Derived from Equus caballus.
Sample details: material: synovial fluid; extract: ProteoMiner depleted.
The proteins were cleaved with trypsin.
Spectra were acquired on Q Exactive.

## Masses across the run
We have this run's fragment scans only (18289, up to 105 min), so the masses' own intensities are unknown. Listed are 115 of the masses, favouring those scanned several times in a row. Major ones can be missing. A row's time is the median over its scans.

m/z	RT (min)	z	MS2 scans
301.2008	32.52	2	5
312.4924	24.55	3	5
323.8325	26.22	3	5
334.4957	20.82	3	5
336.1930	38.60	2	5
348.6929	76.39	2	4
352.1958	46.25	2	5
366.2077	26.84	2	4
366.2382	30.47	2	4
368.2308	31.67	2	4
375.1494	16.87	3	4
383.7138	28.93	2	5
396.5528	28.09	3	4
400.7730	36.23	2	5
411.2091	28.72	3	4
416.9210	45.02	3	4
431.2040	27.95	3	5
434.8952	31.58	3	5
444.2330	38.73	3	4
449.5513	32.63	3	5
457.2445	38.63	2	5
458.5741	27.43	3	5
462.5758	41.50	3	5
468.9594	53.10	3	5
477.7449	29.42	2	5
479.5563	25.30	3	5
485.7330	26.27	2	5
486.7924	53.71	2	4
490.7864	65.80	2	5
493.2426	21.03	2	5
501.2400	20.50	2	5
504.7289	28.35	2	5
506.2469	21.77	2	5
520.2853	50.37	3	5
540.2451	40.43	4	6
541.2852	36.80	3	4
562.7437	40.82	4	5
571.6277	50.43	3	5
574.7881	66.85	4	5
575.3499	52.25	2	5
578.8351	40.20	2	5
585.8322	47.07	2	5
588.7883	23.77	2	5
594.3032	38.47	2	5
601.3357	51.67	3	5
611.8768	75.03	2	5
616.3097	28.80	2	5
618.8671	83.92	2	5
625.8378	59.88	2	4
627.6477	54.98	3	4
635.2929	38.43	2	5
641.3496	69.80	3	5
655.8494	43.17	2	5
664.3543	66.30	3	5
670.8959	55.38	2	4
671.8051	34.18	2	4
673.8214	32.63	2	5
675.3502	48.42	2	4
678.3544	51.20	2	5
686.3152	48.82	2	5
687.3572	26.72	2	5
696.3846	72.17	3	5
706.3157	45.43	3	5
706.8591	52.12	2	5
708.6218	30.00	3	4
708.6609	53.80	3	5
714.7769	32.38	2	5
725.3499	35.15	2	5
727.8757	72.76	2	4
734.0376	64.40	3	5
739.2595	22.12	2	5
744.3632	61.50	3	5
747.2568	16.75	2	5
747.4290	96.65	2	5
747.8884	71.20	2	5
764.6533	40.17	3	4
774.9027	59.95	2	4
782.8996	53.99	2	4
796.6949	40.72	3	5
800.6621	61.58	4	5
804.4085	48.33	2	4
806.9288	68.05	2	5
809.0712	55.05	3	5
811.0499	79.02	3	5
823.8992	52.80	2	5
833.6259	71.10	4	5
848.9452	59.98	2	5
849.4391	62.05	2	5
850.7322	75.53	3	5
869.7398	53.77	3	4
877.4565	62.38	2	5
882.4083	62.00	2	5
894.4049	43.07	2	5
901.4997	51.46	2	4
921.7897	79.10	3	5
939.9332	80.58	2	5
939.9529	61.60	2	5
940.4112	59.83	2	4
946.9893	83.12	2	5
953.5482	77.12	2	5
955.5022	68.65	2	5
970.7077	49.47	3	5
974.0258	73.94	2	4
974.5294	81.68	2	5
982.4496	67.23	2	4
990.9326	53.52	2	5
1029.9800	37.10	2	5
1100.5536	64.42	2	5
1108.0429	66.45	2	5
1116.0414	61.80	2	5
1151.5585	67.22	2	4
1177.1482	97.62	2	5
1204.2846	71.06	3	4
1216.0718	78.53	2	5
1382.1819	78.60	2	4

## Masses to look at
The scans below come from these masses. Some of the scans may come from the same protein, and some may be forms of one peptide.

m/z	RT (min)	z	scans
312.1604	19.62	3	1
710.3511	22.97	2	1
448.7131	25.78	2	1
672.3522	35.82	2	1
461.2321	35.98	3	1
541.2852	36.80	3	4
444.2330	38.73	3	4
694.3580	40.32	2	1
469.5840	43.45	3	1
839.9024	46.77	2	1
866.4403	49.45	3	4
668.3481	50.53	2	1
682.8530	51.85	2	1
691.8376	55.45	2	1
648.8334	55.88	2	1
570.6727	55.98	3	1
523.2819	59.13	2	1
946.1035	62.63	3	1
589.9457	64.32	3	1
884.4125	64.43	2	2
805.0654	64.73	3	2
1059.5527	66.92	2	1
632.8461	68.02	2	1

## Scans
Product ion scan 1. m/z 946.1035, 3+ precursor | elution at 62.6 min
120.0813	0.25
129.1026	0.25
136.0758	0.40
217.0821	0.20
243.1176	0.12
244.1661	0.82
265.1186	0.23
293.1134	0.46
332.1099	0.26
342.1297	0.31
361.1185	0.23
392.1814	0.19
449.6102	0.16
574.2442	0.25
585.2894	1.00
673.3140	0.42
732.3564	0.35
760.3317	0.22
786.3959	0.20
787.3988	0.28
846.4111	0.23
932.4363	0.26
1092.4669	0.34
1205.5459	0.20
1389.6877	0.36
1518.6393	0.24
Possible sequences:
  LC(+57.02)YHVLGTDQSEDILC(+57.02)AEFPDEPK | 90%
Fragment assignments: y2+ at 244.1661; y5+ at 585.2894; y6+ at 732.3564; y8+ at 932.4363; y9+ at 1092.4669; y10+ at 1205.5459; b4+ at 574.2442; b5+ at 673.3140; b6+ at 786.3959; b13+ at 1518.6393; y1-H2O+ at 129.1026; int. TD at 217.0821; int. SED at 332.1099; int. PDE at 342.1297; int. C(+57.02)AE at 361.1185; Imm-F at 120.0813; Imm-Y at 136.0758

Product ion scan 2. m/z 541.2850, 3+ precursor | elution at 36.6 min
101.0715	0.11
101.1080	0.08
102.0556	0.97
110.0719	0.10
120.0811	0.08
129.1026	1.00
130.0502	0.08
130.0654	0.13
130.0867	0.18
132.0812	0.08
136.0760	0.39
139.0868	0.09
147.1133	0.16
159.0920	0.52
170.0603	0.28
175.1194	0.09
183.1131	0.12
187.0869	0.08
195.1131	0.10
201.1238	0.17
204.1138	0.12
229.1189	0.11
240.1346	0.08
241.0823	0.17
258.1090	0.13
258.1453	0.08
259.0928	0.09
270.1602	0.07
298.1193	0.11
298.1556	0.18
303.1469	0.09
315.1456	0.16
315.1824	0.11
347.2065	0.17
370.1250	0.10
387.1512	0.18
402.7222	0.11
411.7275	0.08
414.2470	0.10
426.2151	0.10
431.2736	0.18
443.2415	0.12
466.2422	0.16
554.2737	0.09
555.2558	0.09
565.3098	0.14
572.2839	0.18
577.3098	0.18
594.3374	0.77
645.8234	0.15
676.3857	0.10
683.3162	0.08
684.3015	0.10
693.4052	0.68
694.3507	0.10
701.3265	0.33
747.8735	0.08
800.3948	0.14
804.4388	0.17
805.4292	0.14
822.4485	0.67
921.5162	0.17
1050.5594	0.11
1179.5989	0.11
Possible sequences:
  KWQEEVEVYRQK | 99%
Fragment assignments: y1+ at 147.1133; y3+ at 431.2736; y4+ at 594.3374; y5+ at 693.4052; y5++ at 347.2065; y6+ at 822.4485; y6++ at 411.7275; y7+ at 921.5162; y8+ at 1050.5594; y9+ at 1179.5989; b2+ at 315.1824; b3+ at 443.2415; b4+ at 572.2839; b5+ at 701.3265; b6+ at 800.3948; y1-H2O+ at 129.1026; y1-NH3+ at 130.0867; y2-NH3+ at 258.1453; y3-NH3+ at 414.2470; y4-NH3+ at 577.3098; y5-NH3+ at 676.3857; y6-H2O+ at 804.4388; y6-NH3+ at 805.4292; y6-H2O++ at 402.7222; y10-NH3++ at 645.8234; b2-NH3+ at 298.1556; b3-NH3+ at 426.2151; b4-H2O+ at 554.2737; b4-NH3+ at 555.2558; b5-H2O+ at 683.3162; b5-NH3+ at 684.3015; a1+ at 101.1080; int. EV-CO at 201.1238; int. EV at 229.1189; int. EE-H2O at 241.0823; int. QE at 258.1090; int. EE at 259.0928; int. WQ at 315.1456; int. QEE at 387.1512; Imm-Q at 101.0715; Imm-E at 102.0556; Imm-Y at 136.0760; Imm-W at 159.0920

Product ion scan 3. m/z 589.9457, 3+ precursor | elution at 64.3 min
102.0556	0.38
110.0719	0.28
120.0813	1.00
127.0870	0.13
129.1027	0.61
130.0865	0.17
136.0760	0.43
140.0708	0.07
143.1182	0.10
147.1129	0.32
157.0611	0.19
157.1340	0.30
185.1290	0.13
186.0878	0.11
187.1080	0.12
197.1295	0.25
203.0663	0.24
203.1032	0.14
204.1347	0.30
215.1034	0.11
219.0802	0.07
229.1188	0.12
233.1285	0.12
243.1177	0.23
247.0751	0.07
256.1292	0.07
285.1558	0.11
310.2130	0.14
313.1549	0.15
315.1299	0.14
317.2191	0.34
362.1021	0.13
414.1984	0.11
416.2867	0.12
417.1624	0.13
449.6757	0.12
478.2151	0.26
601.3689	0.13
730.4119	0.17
Possible sequences:
  SDVDMDFEVENAVLGK | 99%
Fragment assignments: y1+ at 147.1129; y2+ at 204.1347; y3+ at 317.2191; y4+ at 416.2867; y6+ at 601.3689; y7+ at 730.4119; b2+ at 203.0663; b4+ at 417.1624; y1-H2O+ at 129.1027; y1-NH3+ at 130.0865; y2-NH3+ at 187.1080; int. NAV at 285.1558; int. ENA at 315.1299; int. DMD at 362.1021; int. VENA at 414.1984; Imm-E at 102.0556; Imm-F at 120.0813

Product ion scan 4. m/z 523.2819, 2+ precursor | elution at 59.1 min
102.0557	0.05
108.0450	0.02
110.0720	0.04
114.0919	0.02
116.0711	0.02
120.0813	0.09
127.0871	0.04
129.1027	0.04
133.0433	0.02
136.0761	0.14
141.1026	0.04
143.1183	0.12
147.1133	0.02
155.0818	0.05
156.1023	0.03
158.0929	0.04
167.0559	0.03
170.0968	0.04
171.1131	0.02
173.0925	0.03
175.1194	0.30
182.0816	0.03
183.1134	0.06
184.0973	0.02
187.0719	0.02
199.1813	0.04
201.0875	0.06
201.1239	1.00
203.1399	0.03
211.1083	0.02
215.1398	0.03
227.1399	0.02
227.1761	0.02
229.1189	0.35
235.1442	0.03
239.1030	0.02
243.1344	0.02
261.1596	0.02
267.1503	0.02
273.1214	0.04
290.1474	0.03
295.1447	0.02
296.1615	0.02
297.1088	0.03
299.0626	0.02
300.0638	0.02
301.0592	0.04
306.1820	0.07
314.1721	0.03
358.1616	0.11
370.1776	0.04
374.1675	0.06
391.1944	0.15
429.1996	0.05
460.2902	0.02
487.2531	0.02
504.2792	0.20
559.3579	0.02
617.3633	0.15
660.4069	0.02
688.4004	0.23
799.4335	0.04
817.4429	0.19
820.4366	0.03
Possible sequences:
  DLEALITDR | 99%
Fragment assignments: y1+ at 175.1194; y2+ at 290.1474; y3+ at 391.1944; y4+ at 504.2792; y5+ at 617.3633; y6+ at 688.4004; y7+ at 817.4429; b2+ at 229.1189; b3+ at 358.1616; b4+ at 429.1996; y1-NH3+ at 158.0929; y2-NH3+ at 273.1214; y3-NH3+ at 374.1675; y4-NH3+ at 487.2531; y7-H2O+ at 799.4335; b2-H2O+ at 211.1083; a2+ at 201.1239; int. EA-CO at 173.0925; int. LI-CO at 199.1813; int. EA at 201.0875; int. IT at 215.1398; int. LI at 227.1761; int. LE at 243.1344; int. LEA-H2O at 296.1615; int. LEA at 314.1721; Imm-E at 102.0557

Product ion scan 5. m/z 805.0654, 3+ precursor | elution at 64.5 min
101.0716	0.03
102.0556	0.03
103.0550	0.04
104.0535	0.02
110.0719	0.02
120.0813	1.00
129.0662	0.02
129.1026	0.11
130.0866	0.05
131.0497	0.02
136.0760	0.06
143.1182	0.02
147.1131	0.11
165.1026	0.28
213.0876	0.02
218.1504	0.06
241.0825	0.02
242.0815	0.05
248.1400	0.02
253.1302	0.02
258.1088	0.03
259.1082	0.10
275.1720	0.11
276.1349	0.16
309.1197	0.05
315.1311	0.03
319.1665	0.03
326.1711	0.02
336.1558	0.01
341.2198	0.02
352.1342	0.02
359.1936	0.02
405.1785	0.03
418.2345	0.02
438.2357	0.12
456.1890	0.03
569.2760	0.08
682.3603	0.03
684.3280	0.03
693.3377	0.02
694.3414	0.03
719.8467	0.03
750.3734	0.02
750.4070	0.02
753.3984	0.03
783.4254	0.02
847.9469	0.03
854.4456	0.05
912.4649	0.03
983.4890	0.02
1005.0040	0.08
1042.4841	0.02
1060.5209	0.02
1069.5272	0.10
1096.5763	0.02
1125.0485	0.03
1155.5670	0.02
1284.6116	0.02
Possible sequences:
  FQEGQEEERLALETALMYGAK | 99%
Fragment assignments: y1+ at 147.1131; y2+ at 218.1504; y3+ at 275.1720; y4+ at 438.2357; y5+ at 569.2760; y6+ at 682.3603; y7+ at 753.3984; y8+ at 854.4456; y9+ at 983.4890; y10+ at 1096.5763; y14++ at 783.4254; y15++ at 847.9469; y16++ at 912.4649; y18++ at 1005.0040; y19++ at 1069.5272; b2+ at 276.1349; b3+ at 405.1785; y1-H2O+ at 129.1026; y1-NH3+ at 130.0866; y19-H2O++ at 1060.5209; b2-NH3+ at 259.1082; a2+ at 248.1400; int. GA at 129.0662; int. QE at 258.1088; int. QEG at 315.1311; int. MYG at 352.1342; Imm-Q at 101.0716; Imm-E at 102.0556; Imm-M at 104.0535; Imm-F at 120.0813; Imm-Y at 136.0760

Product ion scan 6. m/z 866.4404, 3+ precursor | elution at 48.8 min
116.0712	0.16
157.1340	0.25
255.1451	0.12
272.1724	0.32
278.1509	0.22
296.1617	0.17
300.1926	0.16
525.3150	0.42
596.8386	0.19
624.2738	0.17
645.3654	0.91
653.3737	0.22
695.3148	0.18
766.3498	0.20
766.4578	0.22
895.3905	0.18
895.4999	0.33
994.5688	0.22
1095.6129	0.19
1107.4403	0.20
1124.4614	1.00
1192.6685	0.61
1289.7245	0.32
Possible sequences:
  AIPPNNSNAAENDPPTVELQGPVPR | 90%
Fragment assignments: y2+ at 272.1724; y5+ at 525.3150; y6+ at 653.3737; y7+ at 766.4578; y8+ at 895.4999; y9+ at 994.5688; y10+ at 1095.6129; y11+ at 1192.6685; y11++ at 596.8386; y12+ at 1289.7245; y12++ at 645.3654; y2-NH3+ at 255.1451; a2+ at 157.1340; int. PPT-H2O at 278.1509; int. PPT at 296.1617; int. PPNNSN at 624.2738

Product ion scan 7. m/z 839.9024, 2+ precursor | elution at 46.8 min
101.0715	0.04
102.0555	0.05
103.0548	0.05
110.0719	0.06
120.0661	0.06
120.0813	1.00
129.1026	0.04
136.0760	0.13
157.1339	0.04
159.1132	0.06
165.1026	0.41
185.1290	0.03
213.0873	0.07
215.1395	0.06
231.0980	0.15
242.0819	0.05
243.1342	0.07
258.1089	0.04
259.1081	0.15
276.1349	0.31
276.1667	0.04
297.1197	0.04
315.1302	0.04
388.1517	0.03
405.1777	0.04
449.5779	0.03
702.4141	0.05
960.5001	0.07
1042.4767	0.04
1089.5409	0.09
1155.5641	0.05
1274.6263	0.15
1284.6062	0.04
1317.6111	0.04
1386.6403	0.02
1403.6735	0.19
Compared with scan 5, this peptide measures about 734.38 Da lighter. Recurring here: scan 5's b2+ and b3+. Moved by the same mass: that scan's y8+ to 120.0661 (y1+ here).
Possible sequences:
  FQEGQEEERLALET | 99%
Fragment assignments: y1+ at 120.0661; y6+ at 702.4141; y8+ at 960.5001; y9+ at 1089.5409; y11+ at 1274.6263; y12+ at 1403.6735; b2+ at 276.1349; b3+ at 405.1777; b11+ at 1317.6111; y1-H2O+ at 102.0555; y2-H2O+ at 231.0980; y12-NH3+ at 1386.6403; b2-NH3+ at 259.1081; b3-NH3+ at 388.1517; int. LA-CO at 157.1339; int. LA at 185.1290; int. LE-CO at 215.1395; int. LE at 243.1342; int. QE at 258.1089; int. QEG-H2O at 297.1197; int. QEG at 315.1302; Imm-Q at 101.0715; Imm-F at 120.0813

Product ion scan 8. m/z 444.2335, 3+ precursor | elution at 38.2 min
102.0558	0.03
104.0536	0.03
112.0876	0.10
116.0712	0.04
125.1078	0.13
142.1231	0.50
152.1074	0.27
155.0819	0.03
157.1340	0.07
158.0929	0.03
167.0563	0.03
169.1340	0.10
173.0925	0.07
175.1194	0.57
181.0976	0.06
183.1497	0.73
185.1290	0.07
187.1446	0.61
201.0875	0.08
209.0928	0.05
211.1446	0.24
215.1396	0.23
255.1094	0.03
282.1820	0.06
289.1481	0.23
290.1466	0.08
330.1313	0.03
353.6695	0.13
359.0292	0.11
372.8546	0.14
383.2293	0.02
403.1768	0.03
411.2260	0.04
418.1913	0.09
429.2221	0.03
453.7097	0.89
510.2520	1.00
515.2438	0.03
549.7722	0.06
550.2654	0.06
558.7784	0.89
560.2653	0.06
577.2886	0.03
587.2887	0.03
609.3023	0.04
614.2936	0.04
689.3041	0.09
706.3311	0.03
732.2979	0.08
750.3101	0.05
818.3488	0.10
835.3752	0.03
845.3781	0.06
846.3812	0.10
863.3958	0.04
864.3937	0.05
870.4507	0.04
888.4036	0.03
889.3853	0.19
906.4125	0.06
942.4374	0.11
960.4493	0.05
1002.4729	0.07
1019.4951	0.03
Possible sequences:
  LTPLAEEMRDR | 99%
Fragment assignments: y1+ at 175.1194; y2+ at 290.1466; y4+ at 577.2886; y4++ at 289.1481; y5+ at 706.3311; y5++ at 353.6695; y6+ at 835.3752; y6++ at 418.1913; y7+ at 906.4125; y7++ at 453.7097; y8+ at 1019.4951; y8++ at 510.2520; y9++ at 558.7784; y9+++ at 372.8546; y10++ at 609.3023; b2+ at 215.1396; y1-NH3+ at 158.0929; y3-NH3+ at 429.2221; y4-NH3+ at 560.2653; y5-NH3+ at 689.3041; y6-NH3+ at 818.3488; y7-H2O+ at 888.4036; y7-NH3+ at 889.3853; y8-NH3+ at 1002.4729; y9-H2O++ at 549.7722; y9-NH3++ at 550.2654; a2+ at 187.1446; int. LA-CO at 157.1340; int. AE-CO at 173.0925; int. PL-CO at 183.1497; int. LA at 185.1290; int. AE at 201.0875; int. PL at 211.1446; int. PLA at 282.1820; int. AEE at 330.1313; int. TPLA at 383.2293; int. MRD at 403.1768; int. PLAE at 411.2260; Imm-E at 102.0558; Imm-M at 104.0536; Imm-R-NH3 at 112.0876

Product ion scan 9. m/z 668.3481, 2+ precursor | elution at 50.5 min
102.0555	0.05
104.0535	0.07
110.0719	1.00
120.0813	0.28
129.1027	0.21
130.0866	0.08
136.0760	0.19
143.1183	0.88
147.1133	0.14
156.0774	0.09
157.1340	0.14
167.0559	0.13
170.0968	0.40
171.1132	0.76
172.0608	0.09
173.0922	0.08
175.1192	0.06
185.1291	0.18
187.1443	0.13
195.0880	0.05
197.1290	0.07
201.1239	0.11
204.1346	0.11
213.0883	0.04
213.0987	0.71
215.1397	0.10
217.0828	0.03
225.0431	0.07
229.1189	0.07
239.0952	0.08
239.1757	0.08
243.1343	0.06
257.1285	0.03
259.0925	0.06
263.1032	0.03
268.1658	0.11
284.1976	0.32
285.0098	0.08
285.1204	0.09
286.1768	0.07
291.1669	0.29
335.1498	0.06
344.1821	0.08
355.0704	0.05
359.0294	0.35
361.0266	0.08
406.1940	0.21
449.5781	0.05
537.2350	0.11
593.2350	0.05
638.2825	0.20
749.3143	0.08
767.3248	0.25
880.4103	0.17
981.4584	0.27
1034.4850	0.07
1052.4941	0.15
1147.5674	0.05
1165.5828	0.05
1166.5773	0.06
Possible sequences:
  AVLATLETMDSGK | 99%
Fragment assignments: y1+ at 147.1133; y2+ at 204.1346; y3+ at 291.1669; y4+ at 406.1940; y5+ at 537.2350; y6+ at 638.2825; y7+ at 767.3248; y8+ at 880.4103; y9+ at 981.4584; y10+ at 1052.4941; y11+ at 1165.5828; b2+ at 171.1132; b3+ at 284.1976; y1-H2O+ at 129.1027; y1-NH3+ at 130.0866; y7-H2O+ at 749.3143; y10-H2O+ at 1034.4850; y11-H2O+ at 1147.5674; a2+ at 143.1183; int. LA-CO at 157.1340; int. AT at 173.0922; int. LA at 185.1291; int. TL-CO at 187.1443; int. TL-H2O at 197.1290; int. TL at 215.1397; int. LE at 243.1343; int. LAT-H2O at 268.1658; int. LAT at 286.1768; int. TLE at 344.1821; Imm-E at 102.0555; Imm-M at 104.0535; y11+ isotope at 1166.5773

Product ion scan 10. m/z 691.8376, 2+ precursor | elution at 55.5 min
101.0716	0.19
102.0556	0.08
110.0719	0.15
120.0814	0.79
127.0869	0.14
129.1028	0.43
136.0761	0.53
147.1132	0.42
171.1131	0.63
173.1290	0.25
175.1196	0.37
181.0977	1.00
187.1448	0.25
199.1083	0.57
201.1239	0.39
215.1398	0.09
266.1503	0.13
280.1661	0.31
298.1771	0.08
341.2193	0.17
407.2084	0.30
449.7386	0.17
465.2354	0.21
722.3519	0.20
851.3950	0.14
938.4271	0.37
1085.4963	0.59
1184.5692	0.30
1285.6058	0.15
Possible sequences:
  PTVFSEVTDTMR | 99%
Fragment assignments: y1+ at 175.1196; y3+ at 407.2084; y6+ at 722.3519; y7+ at 851.3950; y8+ at 938.4271; y9+ at 1085.4963; y10+ at 1184.5692; y11+ at 1285.6058; b2+ at 199.1083; b3+ at 298.1771; b2-H2O+ at 181.0977; b3-H2O+ at 280.1661; a2+ at 171.1131; int. TV-CO at 173.1290; int. TV at 201.1239; Imm-E at 102.0556; Imm-F at 120.0814

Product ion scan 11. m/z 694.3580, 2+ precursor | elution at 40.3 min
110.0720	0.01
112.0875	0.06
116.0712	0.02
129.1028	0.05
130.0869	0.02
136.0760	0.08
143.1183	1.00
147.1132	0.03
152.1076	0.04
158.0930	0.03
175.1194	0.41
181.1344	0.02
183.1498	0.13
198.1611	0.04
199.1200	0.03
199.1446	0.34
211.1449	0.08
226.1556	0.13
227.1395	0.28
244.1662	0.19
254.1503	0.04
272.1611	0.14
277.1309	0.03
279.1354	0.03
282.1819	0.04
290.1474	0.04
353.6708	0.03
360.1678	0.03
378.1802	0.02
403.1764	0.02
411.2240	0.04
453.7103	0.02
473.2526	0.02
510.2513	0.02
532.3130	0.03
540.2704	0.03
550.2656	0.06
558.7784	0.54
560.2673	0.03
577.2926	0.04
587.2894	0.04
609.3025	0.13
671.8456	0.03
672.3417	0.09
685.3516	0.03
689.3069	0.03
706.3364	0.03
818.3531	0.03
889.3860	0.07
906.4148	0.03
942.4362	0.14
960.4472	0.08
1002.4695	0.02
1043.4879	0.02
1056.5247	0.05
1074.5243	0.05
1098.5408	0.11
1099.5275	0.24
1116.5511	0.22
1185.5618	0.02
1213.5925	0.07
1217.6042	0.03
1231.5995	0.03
Relative to scan 8, this peptide measures about 57.02 Da heavier. Shared peaks include that scan's y4+, y5+, y5++, y7+, y7++, y8++, y9++ and y10++. Moved by the same mass: scan 8's b2+ to 272.1611.
Possible sequences:
  (+57.02)-LTPLAEEMRDR | 90%
Fragment assignments: y1+ at 175.1194; y2+ at 290.1474; y4+ at 577.2926; y5+ at 706.3364; y5++ at 353.6708; y7+ at 906.4148; y7++ at 453.7103; y8++ at 510.2513; y9+ at 1116.5511; y9++ at 558.7784; y10+ at 1217.6042; y10++ at 609.3025; b2+ at 272.1611; b10+ at 1213.5925; y1-NH3+ at 158.0930; y4-NH3+ at 560.2673; y5-NH3+ at 689.3069; y6-NH3+ at 818.3531; y7-NH3+ at 889.3860; y8-NH3+ at 1002.4695; y9-NH3+ at 1099.5275; y9-NH3++ at 550.2656; b2-H2O+ at 254.1503; a1+ at 143.1183; a2+ at 244.1662; precursor-H2O++ at 685.3516; int. PL-CO at 183.1498; int. PL at 211.1449; int. PLA at 282.1819; int. MRD at 403.1764; int. PLAE at 411.2240; int. PLAEE at 540.2704; Imm-R-NH3 at 112.0875

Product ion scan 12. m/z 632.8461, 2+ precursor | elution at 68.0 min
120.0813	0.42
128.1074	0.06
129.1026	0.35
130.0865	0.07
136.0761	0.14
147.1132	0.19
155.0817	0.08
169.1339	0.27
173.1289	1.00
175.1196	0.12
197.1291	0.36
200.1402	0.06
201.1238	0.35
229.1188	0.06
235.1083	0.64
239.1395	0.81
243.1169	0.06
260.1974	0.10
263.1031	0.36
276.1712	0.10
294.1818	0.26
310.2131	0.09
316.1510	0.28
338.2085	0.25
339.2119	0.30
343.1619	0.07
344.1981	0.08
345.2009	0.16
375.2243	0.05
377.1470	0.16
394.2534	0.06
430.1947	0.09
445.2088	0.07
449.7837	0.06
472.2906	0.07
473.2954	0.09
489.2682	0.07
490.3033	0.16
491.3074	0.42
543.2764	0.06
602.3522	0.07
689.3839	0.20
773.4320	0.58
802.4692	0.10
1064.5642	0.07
Possible sequences:
  SLDFLSLNDLK | 99%
Fragment assignments: y1+ at 147.1132; y2+ at 260.1974; y3+ at 375.2243; y4+ at 489.2682; y5+ at 602.3522; y6+ at 689.3839; y7+ at 802.4692; y9+ at 1064.5642; b2+ at 201.1238; b3+ at 316.1510; y1-H2O+ at 129.1026; y1-NH3+ at 130.0865; b4-H2O+ at 445.2088; a2+ at 173.1289; int. LND at 343.1619; int. SLND at 430.1947; Imm-F at 120.0813

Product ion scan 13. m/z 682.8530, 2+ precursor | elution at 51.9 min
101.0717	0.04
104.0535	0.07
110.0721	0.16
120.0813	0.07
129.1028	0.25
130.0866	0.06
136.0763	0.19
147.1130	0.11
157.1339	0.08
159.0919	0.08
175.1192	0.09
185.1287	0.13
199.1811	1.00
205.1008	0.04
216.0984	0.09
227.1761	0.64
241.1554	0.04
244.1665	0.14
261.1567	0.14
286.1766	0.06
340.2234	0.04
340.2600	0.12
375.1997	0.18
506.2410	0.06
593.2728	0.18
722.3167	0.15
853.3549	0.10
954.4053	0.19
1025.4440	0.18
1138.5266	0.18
Possible sequences:
  LILATMESMNGGK | 99%
Fragment assignments: y1+ at 147.1130; y3+ at 261.1567; y4+ at 375.1997; y5+ at 506.2410; y6+ at 593.2728; y7+ at 722.3167; y8+ at 853.3549; y9+ at 954.4053; y10+ at 1025.4440; y11+ at 1138.5266; b2+ at 227.1761; b3+ at 340.2600; y1-H2O+ at 129.1028; y1-NH3+ at 130.0866; a2+ at 199.1811; int. LA-CO at 157.1339; int. LA at 185.1287; int. LAT at 286.1766; Imm-M at 104.0535

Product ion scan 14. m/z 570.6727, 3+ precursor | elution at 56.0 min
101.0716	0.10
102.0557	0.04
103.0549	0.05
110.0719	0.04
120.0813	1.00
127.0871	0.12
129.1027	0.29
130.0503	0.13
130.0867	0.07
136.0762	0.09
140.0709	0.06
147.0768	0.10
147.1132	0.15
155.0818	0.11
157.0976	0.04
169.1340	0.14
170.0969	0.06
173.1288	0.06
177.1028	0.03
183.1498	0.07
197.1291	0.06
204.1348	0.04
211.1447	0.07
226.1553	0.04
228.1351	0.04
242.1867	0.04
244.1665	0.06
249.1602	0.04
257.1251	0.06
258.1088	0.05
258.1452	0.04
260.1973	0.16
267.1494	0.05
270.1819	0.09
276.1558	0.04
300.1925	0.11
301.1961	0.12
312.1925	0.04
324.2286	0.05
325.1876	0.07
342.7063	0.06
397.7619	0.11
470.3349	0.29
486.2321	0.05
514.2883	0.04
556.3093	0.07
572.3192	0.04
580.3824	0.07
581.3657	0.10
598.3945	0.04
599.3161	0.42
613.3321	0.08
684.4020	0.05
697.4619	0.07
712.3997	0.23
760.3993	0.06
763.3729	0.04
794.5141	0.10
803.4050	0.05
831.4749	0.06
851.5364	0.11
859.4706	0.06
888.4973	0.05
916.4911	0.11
Possible sequences:
  IAREEIFGPVQPILK | 99%
Fragment assignments: y1+ at 147.1132; y2+ at 260.1973; y4+ at 470.3349; y5+ at 598.3945; y6+ at 697.4619; y7+ at 794.5141; y7++ at 397.7619; y8+ at 851.5364; b5+ at 599.3161; b6+ at 712.3997; b7+ at 859.4706; b8+ at 916.4911; y1-H2O+ at 129.1027; y1-NH3+ at 130.0867; y2-H2O+ at 242.1867; y5-NH3+ at 581.3657; a6+ at 684.4020; a7+ at 831.4749; a8+ at 888.4973; int. GP-CO at 127.0871; int. GP at 155.0818; int. PV-CO at 169.1340; int. PI-CO at 183.1498; int. PV at 197.1291; int. PI at 211.1447; int. VQ at 228.1351; int. PIL at 324.2286; int. PVQ at 325.1876; int. AREE at 486.2321; Imm-Q at 101.0716; Imm-E at 102.0557; Imm-F at 120.0813

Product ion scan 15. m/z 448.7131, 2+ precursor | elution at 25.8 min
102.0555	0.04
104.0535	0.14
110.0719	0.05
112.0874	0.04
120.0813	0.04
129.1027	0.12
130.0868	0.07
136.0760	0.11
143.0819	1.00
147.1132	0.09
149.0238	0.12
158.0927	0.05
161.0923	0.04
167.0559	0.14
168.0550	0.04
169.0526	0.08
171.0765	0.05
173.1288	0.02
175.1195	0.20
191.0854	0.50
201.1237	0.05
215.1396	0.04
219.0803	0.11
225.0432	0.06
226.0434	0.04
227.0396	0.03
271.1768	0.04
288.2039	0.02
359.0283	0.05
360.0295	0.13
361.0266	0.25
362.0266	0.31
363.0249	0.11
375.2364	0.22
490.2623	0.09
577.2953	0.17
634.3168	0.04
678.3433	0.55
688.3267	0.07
Possible sequences:
  SMTSDSLR | 99%
Fragment assignments: y1+ at 175.1195; y2+ at 288.2039; y3+ at 375.2364; y4+ at 490.2623; y5+ at 577.2953; y6+ at 678.3433; b2+ at 219.0803; y1-NH3+ at 158.0927; y2-NH3+ at 271.1768; a2+ at 191.0854; Imm-M at 104.0535; Imm-R-NH3 at 112.0874

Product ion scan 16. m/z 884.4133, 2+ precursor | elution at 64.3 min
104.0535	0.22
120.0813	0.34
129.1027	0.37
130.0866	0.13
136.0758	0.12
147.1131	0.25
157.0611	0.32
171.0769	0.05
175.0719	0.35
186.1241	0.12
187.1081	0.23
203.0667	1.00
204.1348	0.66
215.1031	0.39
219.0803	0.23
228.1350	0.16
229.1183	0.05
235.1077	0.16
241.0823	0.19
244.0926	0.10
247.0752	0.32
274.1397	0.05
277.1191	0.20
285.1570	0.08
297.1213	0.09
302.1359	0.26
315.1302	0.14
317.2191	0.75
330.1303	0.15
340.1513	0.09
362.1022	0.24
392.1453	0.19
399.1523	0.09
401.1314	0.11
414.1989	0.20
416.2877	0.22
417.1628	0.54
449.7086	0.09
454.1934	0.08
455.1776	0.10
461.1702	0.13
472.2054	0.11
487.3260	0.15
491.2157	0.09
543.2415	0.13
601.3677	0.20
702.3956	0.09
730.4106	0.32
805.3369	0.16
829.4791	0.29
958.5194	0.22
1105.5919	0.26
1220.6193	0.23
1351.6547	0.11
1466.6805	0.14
The same neutral mass as scan 3, at another charge and at about the same time. Shared peaks include that scan's b2+, b4+, y1+, y2+, y3+, y4+, y6+ and y7+.
Possible sequences:
  SDVDMDFEVENAVLGK | 99%
Fragment assignments: y1+ at 147.1131; y2+ at 204.1348; y3+ at 317.2191; y4+ at 416.2877; y5+ at 487.3260; y6+ at 601.3677; y7+ at 730.4106; y8+ at 829.4791; y9+ at 958.5194; y10+ at 1105.5919; y11+ at 1220.6193; y12+ at 1351.6547; y13+ at 1466.6805; b2+ at 203.0667; b3+ at 302.1359; b4+ at 417.1628; y1-H2O+ at 129.1027; y1-NH3+ at 130.0866; y2-H2O+ at 186.1241; y2-NH3+ at 187.1081; b4-H2O+ at 399.1523; a2+ at 175.0719; a3+ at 274.1397; int. DV at 215.1031; int. DM-CO at 219.0803; int. EV at 229.1183; int. EN at 244.0926; int. DM at 247.0752; int. FE at 277.1191; int. NAV at 285.1570; int. ENA-H2O at 297.1213; int. ENA at 315.1302; int. DVD at 330.1303; int. DMD at 362.1022; int. DFE at 392.1453; int. VENA at 414.1989; int. DVDM at 461.1702; int. EVEN at 472.2054; int. DFEV at 491.2157; Imm-M at 104.0535; Imm-F at 120.0813

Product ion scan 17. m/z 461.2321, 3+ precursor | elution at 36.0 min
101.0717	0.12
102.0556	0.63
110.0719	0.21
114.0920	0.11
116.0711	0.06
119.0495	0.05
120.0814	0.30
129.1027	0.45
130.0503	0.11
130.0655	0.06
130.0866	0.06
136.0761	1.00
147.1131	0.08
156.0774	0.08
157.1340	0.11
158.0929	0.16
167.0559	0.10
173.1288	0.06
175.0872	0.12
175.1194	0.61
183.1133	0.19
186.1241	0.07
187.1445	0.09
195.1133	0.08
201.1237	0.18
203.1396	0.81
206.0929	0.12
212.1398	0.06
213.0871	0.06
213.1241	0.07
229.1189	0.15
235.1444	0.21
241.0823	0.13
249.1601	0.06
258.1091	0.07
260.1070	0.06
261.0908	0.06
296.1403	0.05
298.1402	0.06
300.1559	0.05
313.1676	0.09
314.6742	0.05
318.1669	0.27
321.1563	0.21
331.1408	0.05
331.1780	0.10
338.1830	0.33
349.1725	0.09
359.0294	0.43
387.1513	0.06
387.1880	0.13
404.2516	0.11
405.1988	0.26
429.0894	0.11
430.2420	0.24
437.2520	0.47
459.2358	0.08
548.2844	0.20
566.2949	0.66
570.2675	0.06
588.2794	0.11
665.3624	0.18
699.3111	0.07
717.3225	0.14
Possible sequences:
  KW(+15.99)QEEVEVYR | 75%
  another sequence or form | 25%
Fragment assignments: y1+ at 175.1194; y2+ at 338.1830; y3+ at 437.2520; y4+ at 566.2949; y5+ at 665.3624; b2+ at 331.1780; b3+ at 459.2358; b4+ at 588.2794; b5+ at 717.3225; y1-NH3+ at 158.0929; y2-NH3+ at 321.1563; y4-H2O+ at 548.2844; b2-H2O+ at 313.1676; b4-H2O+ at 570.2675; b5-H2O+ at 699.3111; int. QEE at 387.1513; Imm-Q at 101.0717; Imm-E at 102.0556; Imm-Y at 136.0761

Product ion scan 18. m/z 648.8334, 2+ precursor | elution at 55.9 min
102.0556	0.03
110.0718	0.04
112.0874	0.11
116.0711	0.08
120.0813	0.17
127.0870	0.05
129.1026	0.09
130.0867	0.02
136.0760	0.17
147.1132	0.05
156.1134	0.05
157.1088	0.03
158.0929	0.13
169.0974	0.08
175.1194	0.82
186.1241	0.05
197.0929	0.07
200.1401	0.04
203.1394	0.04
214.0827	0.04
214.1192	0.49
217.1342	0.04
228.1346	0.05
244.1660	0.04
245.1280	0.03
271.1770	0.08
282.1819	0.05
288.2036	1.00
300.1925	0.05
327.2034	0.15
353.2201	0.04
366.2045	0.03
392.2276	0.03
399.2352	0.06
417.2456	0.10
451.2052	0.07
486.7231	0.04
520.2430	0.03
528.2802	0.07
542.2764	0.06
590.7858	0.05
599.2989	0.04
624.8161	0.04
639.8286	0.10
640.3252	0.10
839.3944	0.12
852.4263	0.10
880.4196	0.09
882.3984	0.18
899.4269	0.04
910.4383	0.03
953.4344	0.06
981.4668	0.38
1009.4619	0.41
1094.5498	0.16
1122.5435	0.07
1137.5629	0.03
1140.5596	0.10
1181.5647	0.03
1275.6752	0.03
Possible sequences:
  VNLAPFSEELR plus a sodium ion in place of a proton (+21.982 Da), site not determined | 90%
Fragment assignments: y1+ at 175.1194; y2+ at 288.2036; y3+ at 417.2456; y7+ at 899.4269; y9++ at 542.2764; y10++ at 599.2989; b2+ at 214.1192; b3+ at 327.2034; b8+ at 880.4196; b9+ at 1009.4619; b10+ at 1122.5435; y1-H2O+ at 157.1088; y1-NH3+ at 158.0929; y2-NH3+ at 271.1770; y3-H2O+ at 399.2352; y7-NH3+ at 882.3984; y8-NH3+ at 953.4344; y10-NH3++ at 590.7858; b2-NH3+ at 197.0929; a2+ at 186.1241; a8+ at 852.4263; a9+ at 981.4668; a10+ at 1094.5498; precursor-H2O++ at 639.8286; precursor-NH3++ at 640.3252; int. AP at 169.0974; int. NL-CO at 200.1401; int. PF-CO at 217.1342; int. NL at 228.1346; int. PF at 245.1280; int. LAP at 282.1819; Imm-E at 102.0556; Imm-R-NH3 at 112.0874; Imm-F at 120.0813

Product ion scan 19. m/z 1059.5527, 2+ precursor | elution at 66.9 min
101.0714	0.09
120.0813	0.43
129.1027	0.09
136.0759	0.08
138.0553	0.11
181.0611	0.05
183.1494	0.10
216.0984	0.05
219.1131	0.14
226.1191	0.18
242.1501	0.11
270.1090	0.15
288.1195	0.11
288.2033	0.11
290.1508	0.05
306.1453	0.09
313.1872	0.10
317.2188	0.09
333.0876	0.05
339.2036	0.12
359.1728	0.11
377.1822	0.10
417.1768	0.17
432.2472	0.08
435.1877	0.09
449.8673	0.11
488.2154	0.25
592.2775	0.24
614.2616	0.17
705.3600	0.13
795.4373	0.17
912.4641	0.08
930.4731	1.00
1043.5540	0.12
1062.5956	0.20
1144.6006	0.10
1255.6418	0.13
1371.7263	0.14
Possible sequences:
  ESAFALQVQTIPQIC(+57.02)DGLK | 99%
Fragment assignments: y3+ at 317.2188; y4+ at 432.2472; y5+ at 592.2775; y6+ at 705.3600; y8+ at 930.4731; y9+ at 1043.5540; y10+ at 1144.6006; y12+ at 1371.7263; b3+ at 288.1195; b4+ at 435.1877; y1-H2O+ at 129.1027; y8-H2O+ at 912.4641; y11-NH3+ at 1255.6418; b3-H2O+ at 270.1090; b4-H2O+ at 417.1768; b5-H2O+ at 488.2154; int. AF at 219.1131; int. PQ at 226.1191; int. LQ at 242.1501; int. AFA at 290.1508; int. SAF at 306.1453; int. ALQ at 313.1872; int. C(+57.02)DG at 333.0876; int. IPQ at 339.2036; int. SAFA at 377.1822; int. PQIC(+57.02)D at 614.2616; Imm-Q at 101.0714; Imm-F at 120.0813

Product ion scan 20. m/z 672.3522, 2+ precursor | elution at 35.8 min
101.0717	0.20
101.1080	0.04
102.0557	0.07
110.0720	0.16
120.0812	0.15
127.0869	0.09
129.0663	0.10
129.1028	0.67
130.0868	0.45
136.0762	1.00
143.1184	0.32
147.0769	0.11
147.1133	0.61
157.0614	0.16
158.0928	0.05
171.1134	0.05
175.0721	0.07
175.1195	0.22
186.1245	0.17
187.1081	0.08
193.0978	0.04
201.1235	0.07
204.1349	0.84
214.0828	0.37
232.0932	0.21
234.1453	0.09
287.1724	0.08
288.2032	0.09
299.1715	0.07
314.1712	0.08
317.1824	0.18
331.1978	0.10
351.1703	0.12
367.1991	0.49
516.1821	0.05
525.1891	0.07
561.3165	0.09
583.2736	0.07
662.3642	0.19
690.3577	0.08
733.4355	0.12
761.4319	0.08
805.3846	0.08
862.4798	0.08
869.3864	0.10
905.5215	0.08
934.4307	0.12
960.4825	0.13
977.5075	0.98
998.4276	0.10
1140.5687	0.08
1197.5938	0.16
Possible sequences:
  RYLQTVTDYGK | 99%
Fragment assignments: y1+ at 147.1133; y2+ at 204.1349; y3+ at 367.1991; y5+ at 583.2736; b4+ at 561.3165; b5+ at 662.3642; b6+ at 761.4319; b7+ at 862.4798; b8+ at 977.5075; b9+ at 1140.5687; b10+ at 1197.5938; y1-H2O+ at 129.1028; y1-NH3+ at 130.0868; y2-H2O+ at 186.1245; y2-NH3+ at 187.1081; b8-NH3+ at 960.4825; a6+ at 733.4355; int. TV at 201.1235; Imm-Q at 101.0717; Imm-K at 101.1080; Imm-Y at 136.0762

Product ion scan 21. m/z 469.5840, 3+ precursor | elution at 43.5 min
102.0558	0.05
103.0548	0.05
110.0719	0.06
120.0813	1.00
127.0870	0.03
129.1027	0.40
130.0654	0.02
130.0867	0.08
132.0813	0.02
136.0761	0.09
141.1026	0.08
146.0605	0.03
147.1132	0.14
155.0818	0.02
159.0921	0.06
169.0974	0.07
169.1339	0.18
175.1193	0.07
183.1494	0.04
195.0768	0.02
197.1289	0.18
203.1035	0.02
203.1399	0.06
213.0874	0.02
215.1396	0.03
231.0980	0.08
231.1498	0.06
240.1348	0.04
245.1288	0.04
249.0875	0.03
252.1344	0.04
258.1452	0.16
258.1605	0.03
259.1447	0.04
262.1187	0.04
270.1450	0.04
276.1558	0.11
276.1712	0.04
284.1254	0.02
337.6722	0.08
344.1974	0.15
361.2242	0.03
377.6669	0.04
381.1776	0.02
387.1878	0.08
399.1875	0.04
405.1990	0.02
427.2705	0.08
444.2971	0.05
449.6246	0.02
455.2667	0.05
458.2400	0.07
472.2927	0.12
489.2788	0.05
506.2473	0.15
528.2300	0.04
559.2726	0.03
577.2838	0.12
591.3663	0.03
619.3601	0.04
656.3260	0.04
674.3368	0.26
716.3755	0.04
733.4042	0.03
Possible sequences:
  KFPVFNPATEEK | 99%
Fragment assignments: y1+ at 147.1132; y2+ at 276.1558; y3+ at 405.1990; y3++ at 203.1035; y4+ at 506.2473; y5+ at 577.2838; y6+ at 674.3368; y6++ at 337.6722; b2+ at 276.1712; b4+ at 472.2927; b5+ at 619.3601; b6+ at 733.4042; y1-H2O+ at 129.1027; y1-NH3+ at 130.0867; y2-H2O+ at 258.1452; y3-H2O+ at 387.1878; y5-H2O+ at 559.2726; y6-H2O+ at 656.3260; b2-H2O+ at 258.1605; b2-NH3+ at 259.1447; b4-NH3+ at 455.2667; b6-NH3+ at 716.3755; a4+ at 444.2971; a5+ at 591.3663; int. PA-CO at 141.1026; int. PA at 169.0974; int. PV-CO at 169.1339; int. PV at 197.1289; int. TE-H2O at 213.0874; int. TE at 231.0980; int. FP at 245.1288; int. PAT-H2O at 252.1344; int. FN at 262.1187; int. PAT at 270.1450; int. FPV at 344.1974; int. PATE at 399.1875; int. PVFN at 458.2400; int. PATEE at 528.2300; Imm-E at 102.0558; Imm-F at 120.0813

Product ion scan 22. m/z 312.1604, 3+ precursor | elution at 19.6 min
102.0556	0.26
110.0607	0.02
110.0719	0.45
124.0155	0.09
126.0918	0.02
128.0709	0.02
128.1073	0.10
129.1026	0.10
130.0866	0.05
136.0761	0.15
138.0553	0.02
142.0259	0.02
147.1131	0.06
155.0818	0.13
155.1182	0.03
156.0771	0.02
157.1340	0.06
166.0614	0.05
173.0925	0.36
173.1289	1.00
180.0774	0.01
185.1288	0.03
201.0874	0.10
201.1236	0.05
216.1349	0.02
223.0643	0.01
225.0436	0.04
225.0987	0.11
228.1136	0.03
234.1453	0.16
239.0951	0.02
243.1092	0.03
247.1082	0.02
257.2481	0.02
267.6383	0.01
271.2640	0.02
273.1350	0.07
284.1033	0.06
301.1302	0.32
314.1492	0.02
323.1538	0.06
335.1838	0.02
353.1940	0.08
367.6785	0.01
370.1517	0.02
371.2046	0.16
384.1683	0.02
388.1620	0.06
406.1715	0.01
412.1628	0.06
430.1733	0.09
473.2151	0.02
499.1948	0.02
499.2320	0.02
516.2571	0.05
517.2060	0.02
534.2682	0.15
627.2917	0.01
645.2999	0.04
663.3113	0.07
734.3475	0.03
Possible sequences:
  SLAEYHSK | 99%
Fragment assignments: y1+ at 147.1131; y2+ at 234.1453; y3+ at 371.2046; y4+ at 534.2682; y4++ at 267.6383; y5+ at 663.3113; y6+ at 734.3475; y6++ at 367.6785; b2+ at 201.1236; y1-H2O+ at 129.1026; y1-NH3+ at 130.0866; y2-H2O+ at 216.1349; y3-H2O+ at 353.1940; y4-H2O+ at 516.2571; y5-H2O+ at 645.2999; y5-H2O++ at 323.1538; a2+ at 173.1289; int. LA-CO at 157.1340; int. AE-CO at 173.0925; int. LA at 185.1288; int. AE at 201.0874; int. HS at 225.0987; int. YH-CO at 273.1350; int. YH at 301.1302; int. YHS-H2O at 370.1517; int. YHS at 388.1620; int. EYH-H2O at 412.1628; int. EYH at 430.1733; int. EYHS at 517.2060; Imm-E at 102.0556; Imm-H at 110.0719; Imm-Y at 136.0761

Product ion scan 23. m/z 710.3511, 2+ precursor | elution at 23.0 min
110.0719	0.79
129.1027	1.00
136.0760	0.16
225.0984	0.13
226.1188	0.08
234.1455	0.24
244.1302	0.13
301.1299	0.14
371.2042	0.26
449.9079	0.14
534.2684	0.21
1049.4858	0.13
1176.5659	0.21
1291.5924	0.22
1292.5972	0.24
Compared with scan 22, the neutral mass is about 485.23 Da heavier. The peaks in common include scan 22's y2+, y3+ and y4+.
Possible sequences:
  KDGGGASLAEYHSK | 90%
Fragment assignments: y2+ at 234.1455; y3+ at 371.2042; y4+ at 534.2684; y12+ at 1176.5659; y13+ at 1291.5924; b2+ at 244.1302; b11+ at 1049.4858; y1-H2O+ at 129.1027; b2-H2O+ at 226.1188; int. HS at 225.0984; int. YH at 301.1299; Imm-H at 110.0719; Imm-Y at 136.0760; y13+ isotope at 1292.5972

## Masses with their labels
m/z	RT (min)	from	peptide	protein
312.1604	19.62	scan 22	SLAEYHSK	APOA1
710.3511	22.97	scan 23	KDGGGASLAEYHSK	APOA1
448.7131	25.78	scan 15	SMTSDSLR	F13A1
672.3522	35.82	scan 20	RYLQTVTDYGK	APOA2
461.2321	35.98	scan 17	KW(+15.99)QEEVEVYR (uncertain)	APOA1, if the peptide is right
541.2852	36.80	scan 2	KWQEEVEVYRQK	APOA1
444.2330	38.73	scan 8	LTPLAEEMRDR	APOA1
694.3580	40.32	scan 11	(+57.02)-LTPLAEEMRDR	APOA1
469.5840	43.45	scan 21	KFPVFNPATEEK	ALDH1A1
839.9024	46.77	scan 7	FQEGQEEERLALET	F13A1
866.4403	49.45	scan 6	AIPPNNSNAAENDPPTVELQGPVPR	F13A1
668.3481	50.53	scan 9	AVLATLETMDSGK	ALDH1A3
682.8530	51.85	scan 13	LILATMESMNGGK	ALDH1A1
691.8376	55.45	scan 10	PTVFSEVTDTMR	ALDH1A3
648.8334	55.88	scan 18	VNLAPFSEELR, carrying a sodium ion in place of a proton (+21.982 Da) at an undetermined site	APOA1
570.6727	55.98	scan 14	IAREEIFGPVQPILK	ALDH1A3
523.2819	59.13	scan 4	DLEALITDR	PGM1
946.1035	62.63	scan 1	LC(+57.02)YHVLGTDQSEDILC(+57.02)AEFPDEPK	PREP
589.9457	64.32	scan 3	SDVDMDFEVENAVLGK	F13A1
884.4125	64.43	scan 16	SDVDMDFEVENAVLGK	F13A1
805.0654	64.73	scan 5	FQEGQEEERLALETALMYGAK	F13A1
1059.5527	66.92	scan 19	ESAFALQVQTIPQIC(+57.02)DGLK	A2M
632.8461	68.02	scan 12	SLDFLSLNDLK	N-acetylneuraminate lyase (K9K486)

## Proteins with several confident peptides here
- Scans 2, 8, 11, 18, 22 and 23: 5 peptides of Apolipoprotein A-I (APOA1, A0A9L0RR06). These scans cover residues 130-141, 149-159, 169-179 and 190-203 of its 251 residues. Scan 17 may belong here too.
- Scans 3, 5, 6, 7, 15 and 16: 5 peptides of Coagulation factor XIII A chain (F13A1, F6UZI2). These scans cover residues 14-38, 484-504, 517-532 and 709-716 of its 732 residues.
- Scans 9, 10 and 14: 3 peptides of Retinaldehyde dehydrogenase 3 (ALDH1A3, A0A9L0SS01). These scans cover residues 185-197 and 468-494 of its 585 residues.
- Scans 13 and 21: 2 peptides of Aldehyde dehydrogenase 1A1 (ALDH1A1, P15437). These scans cover residues 37-48 and 101-113 of its 501 residues.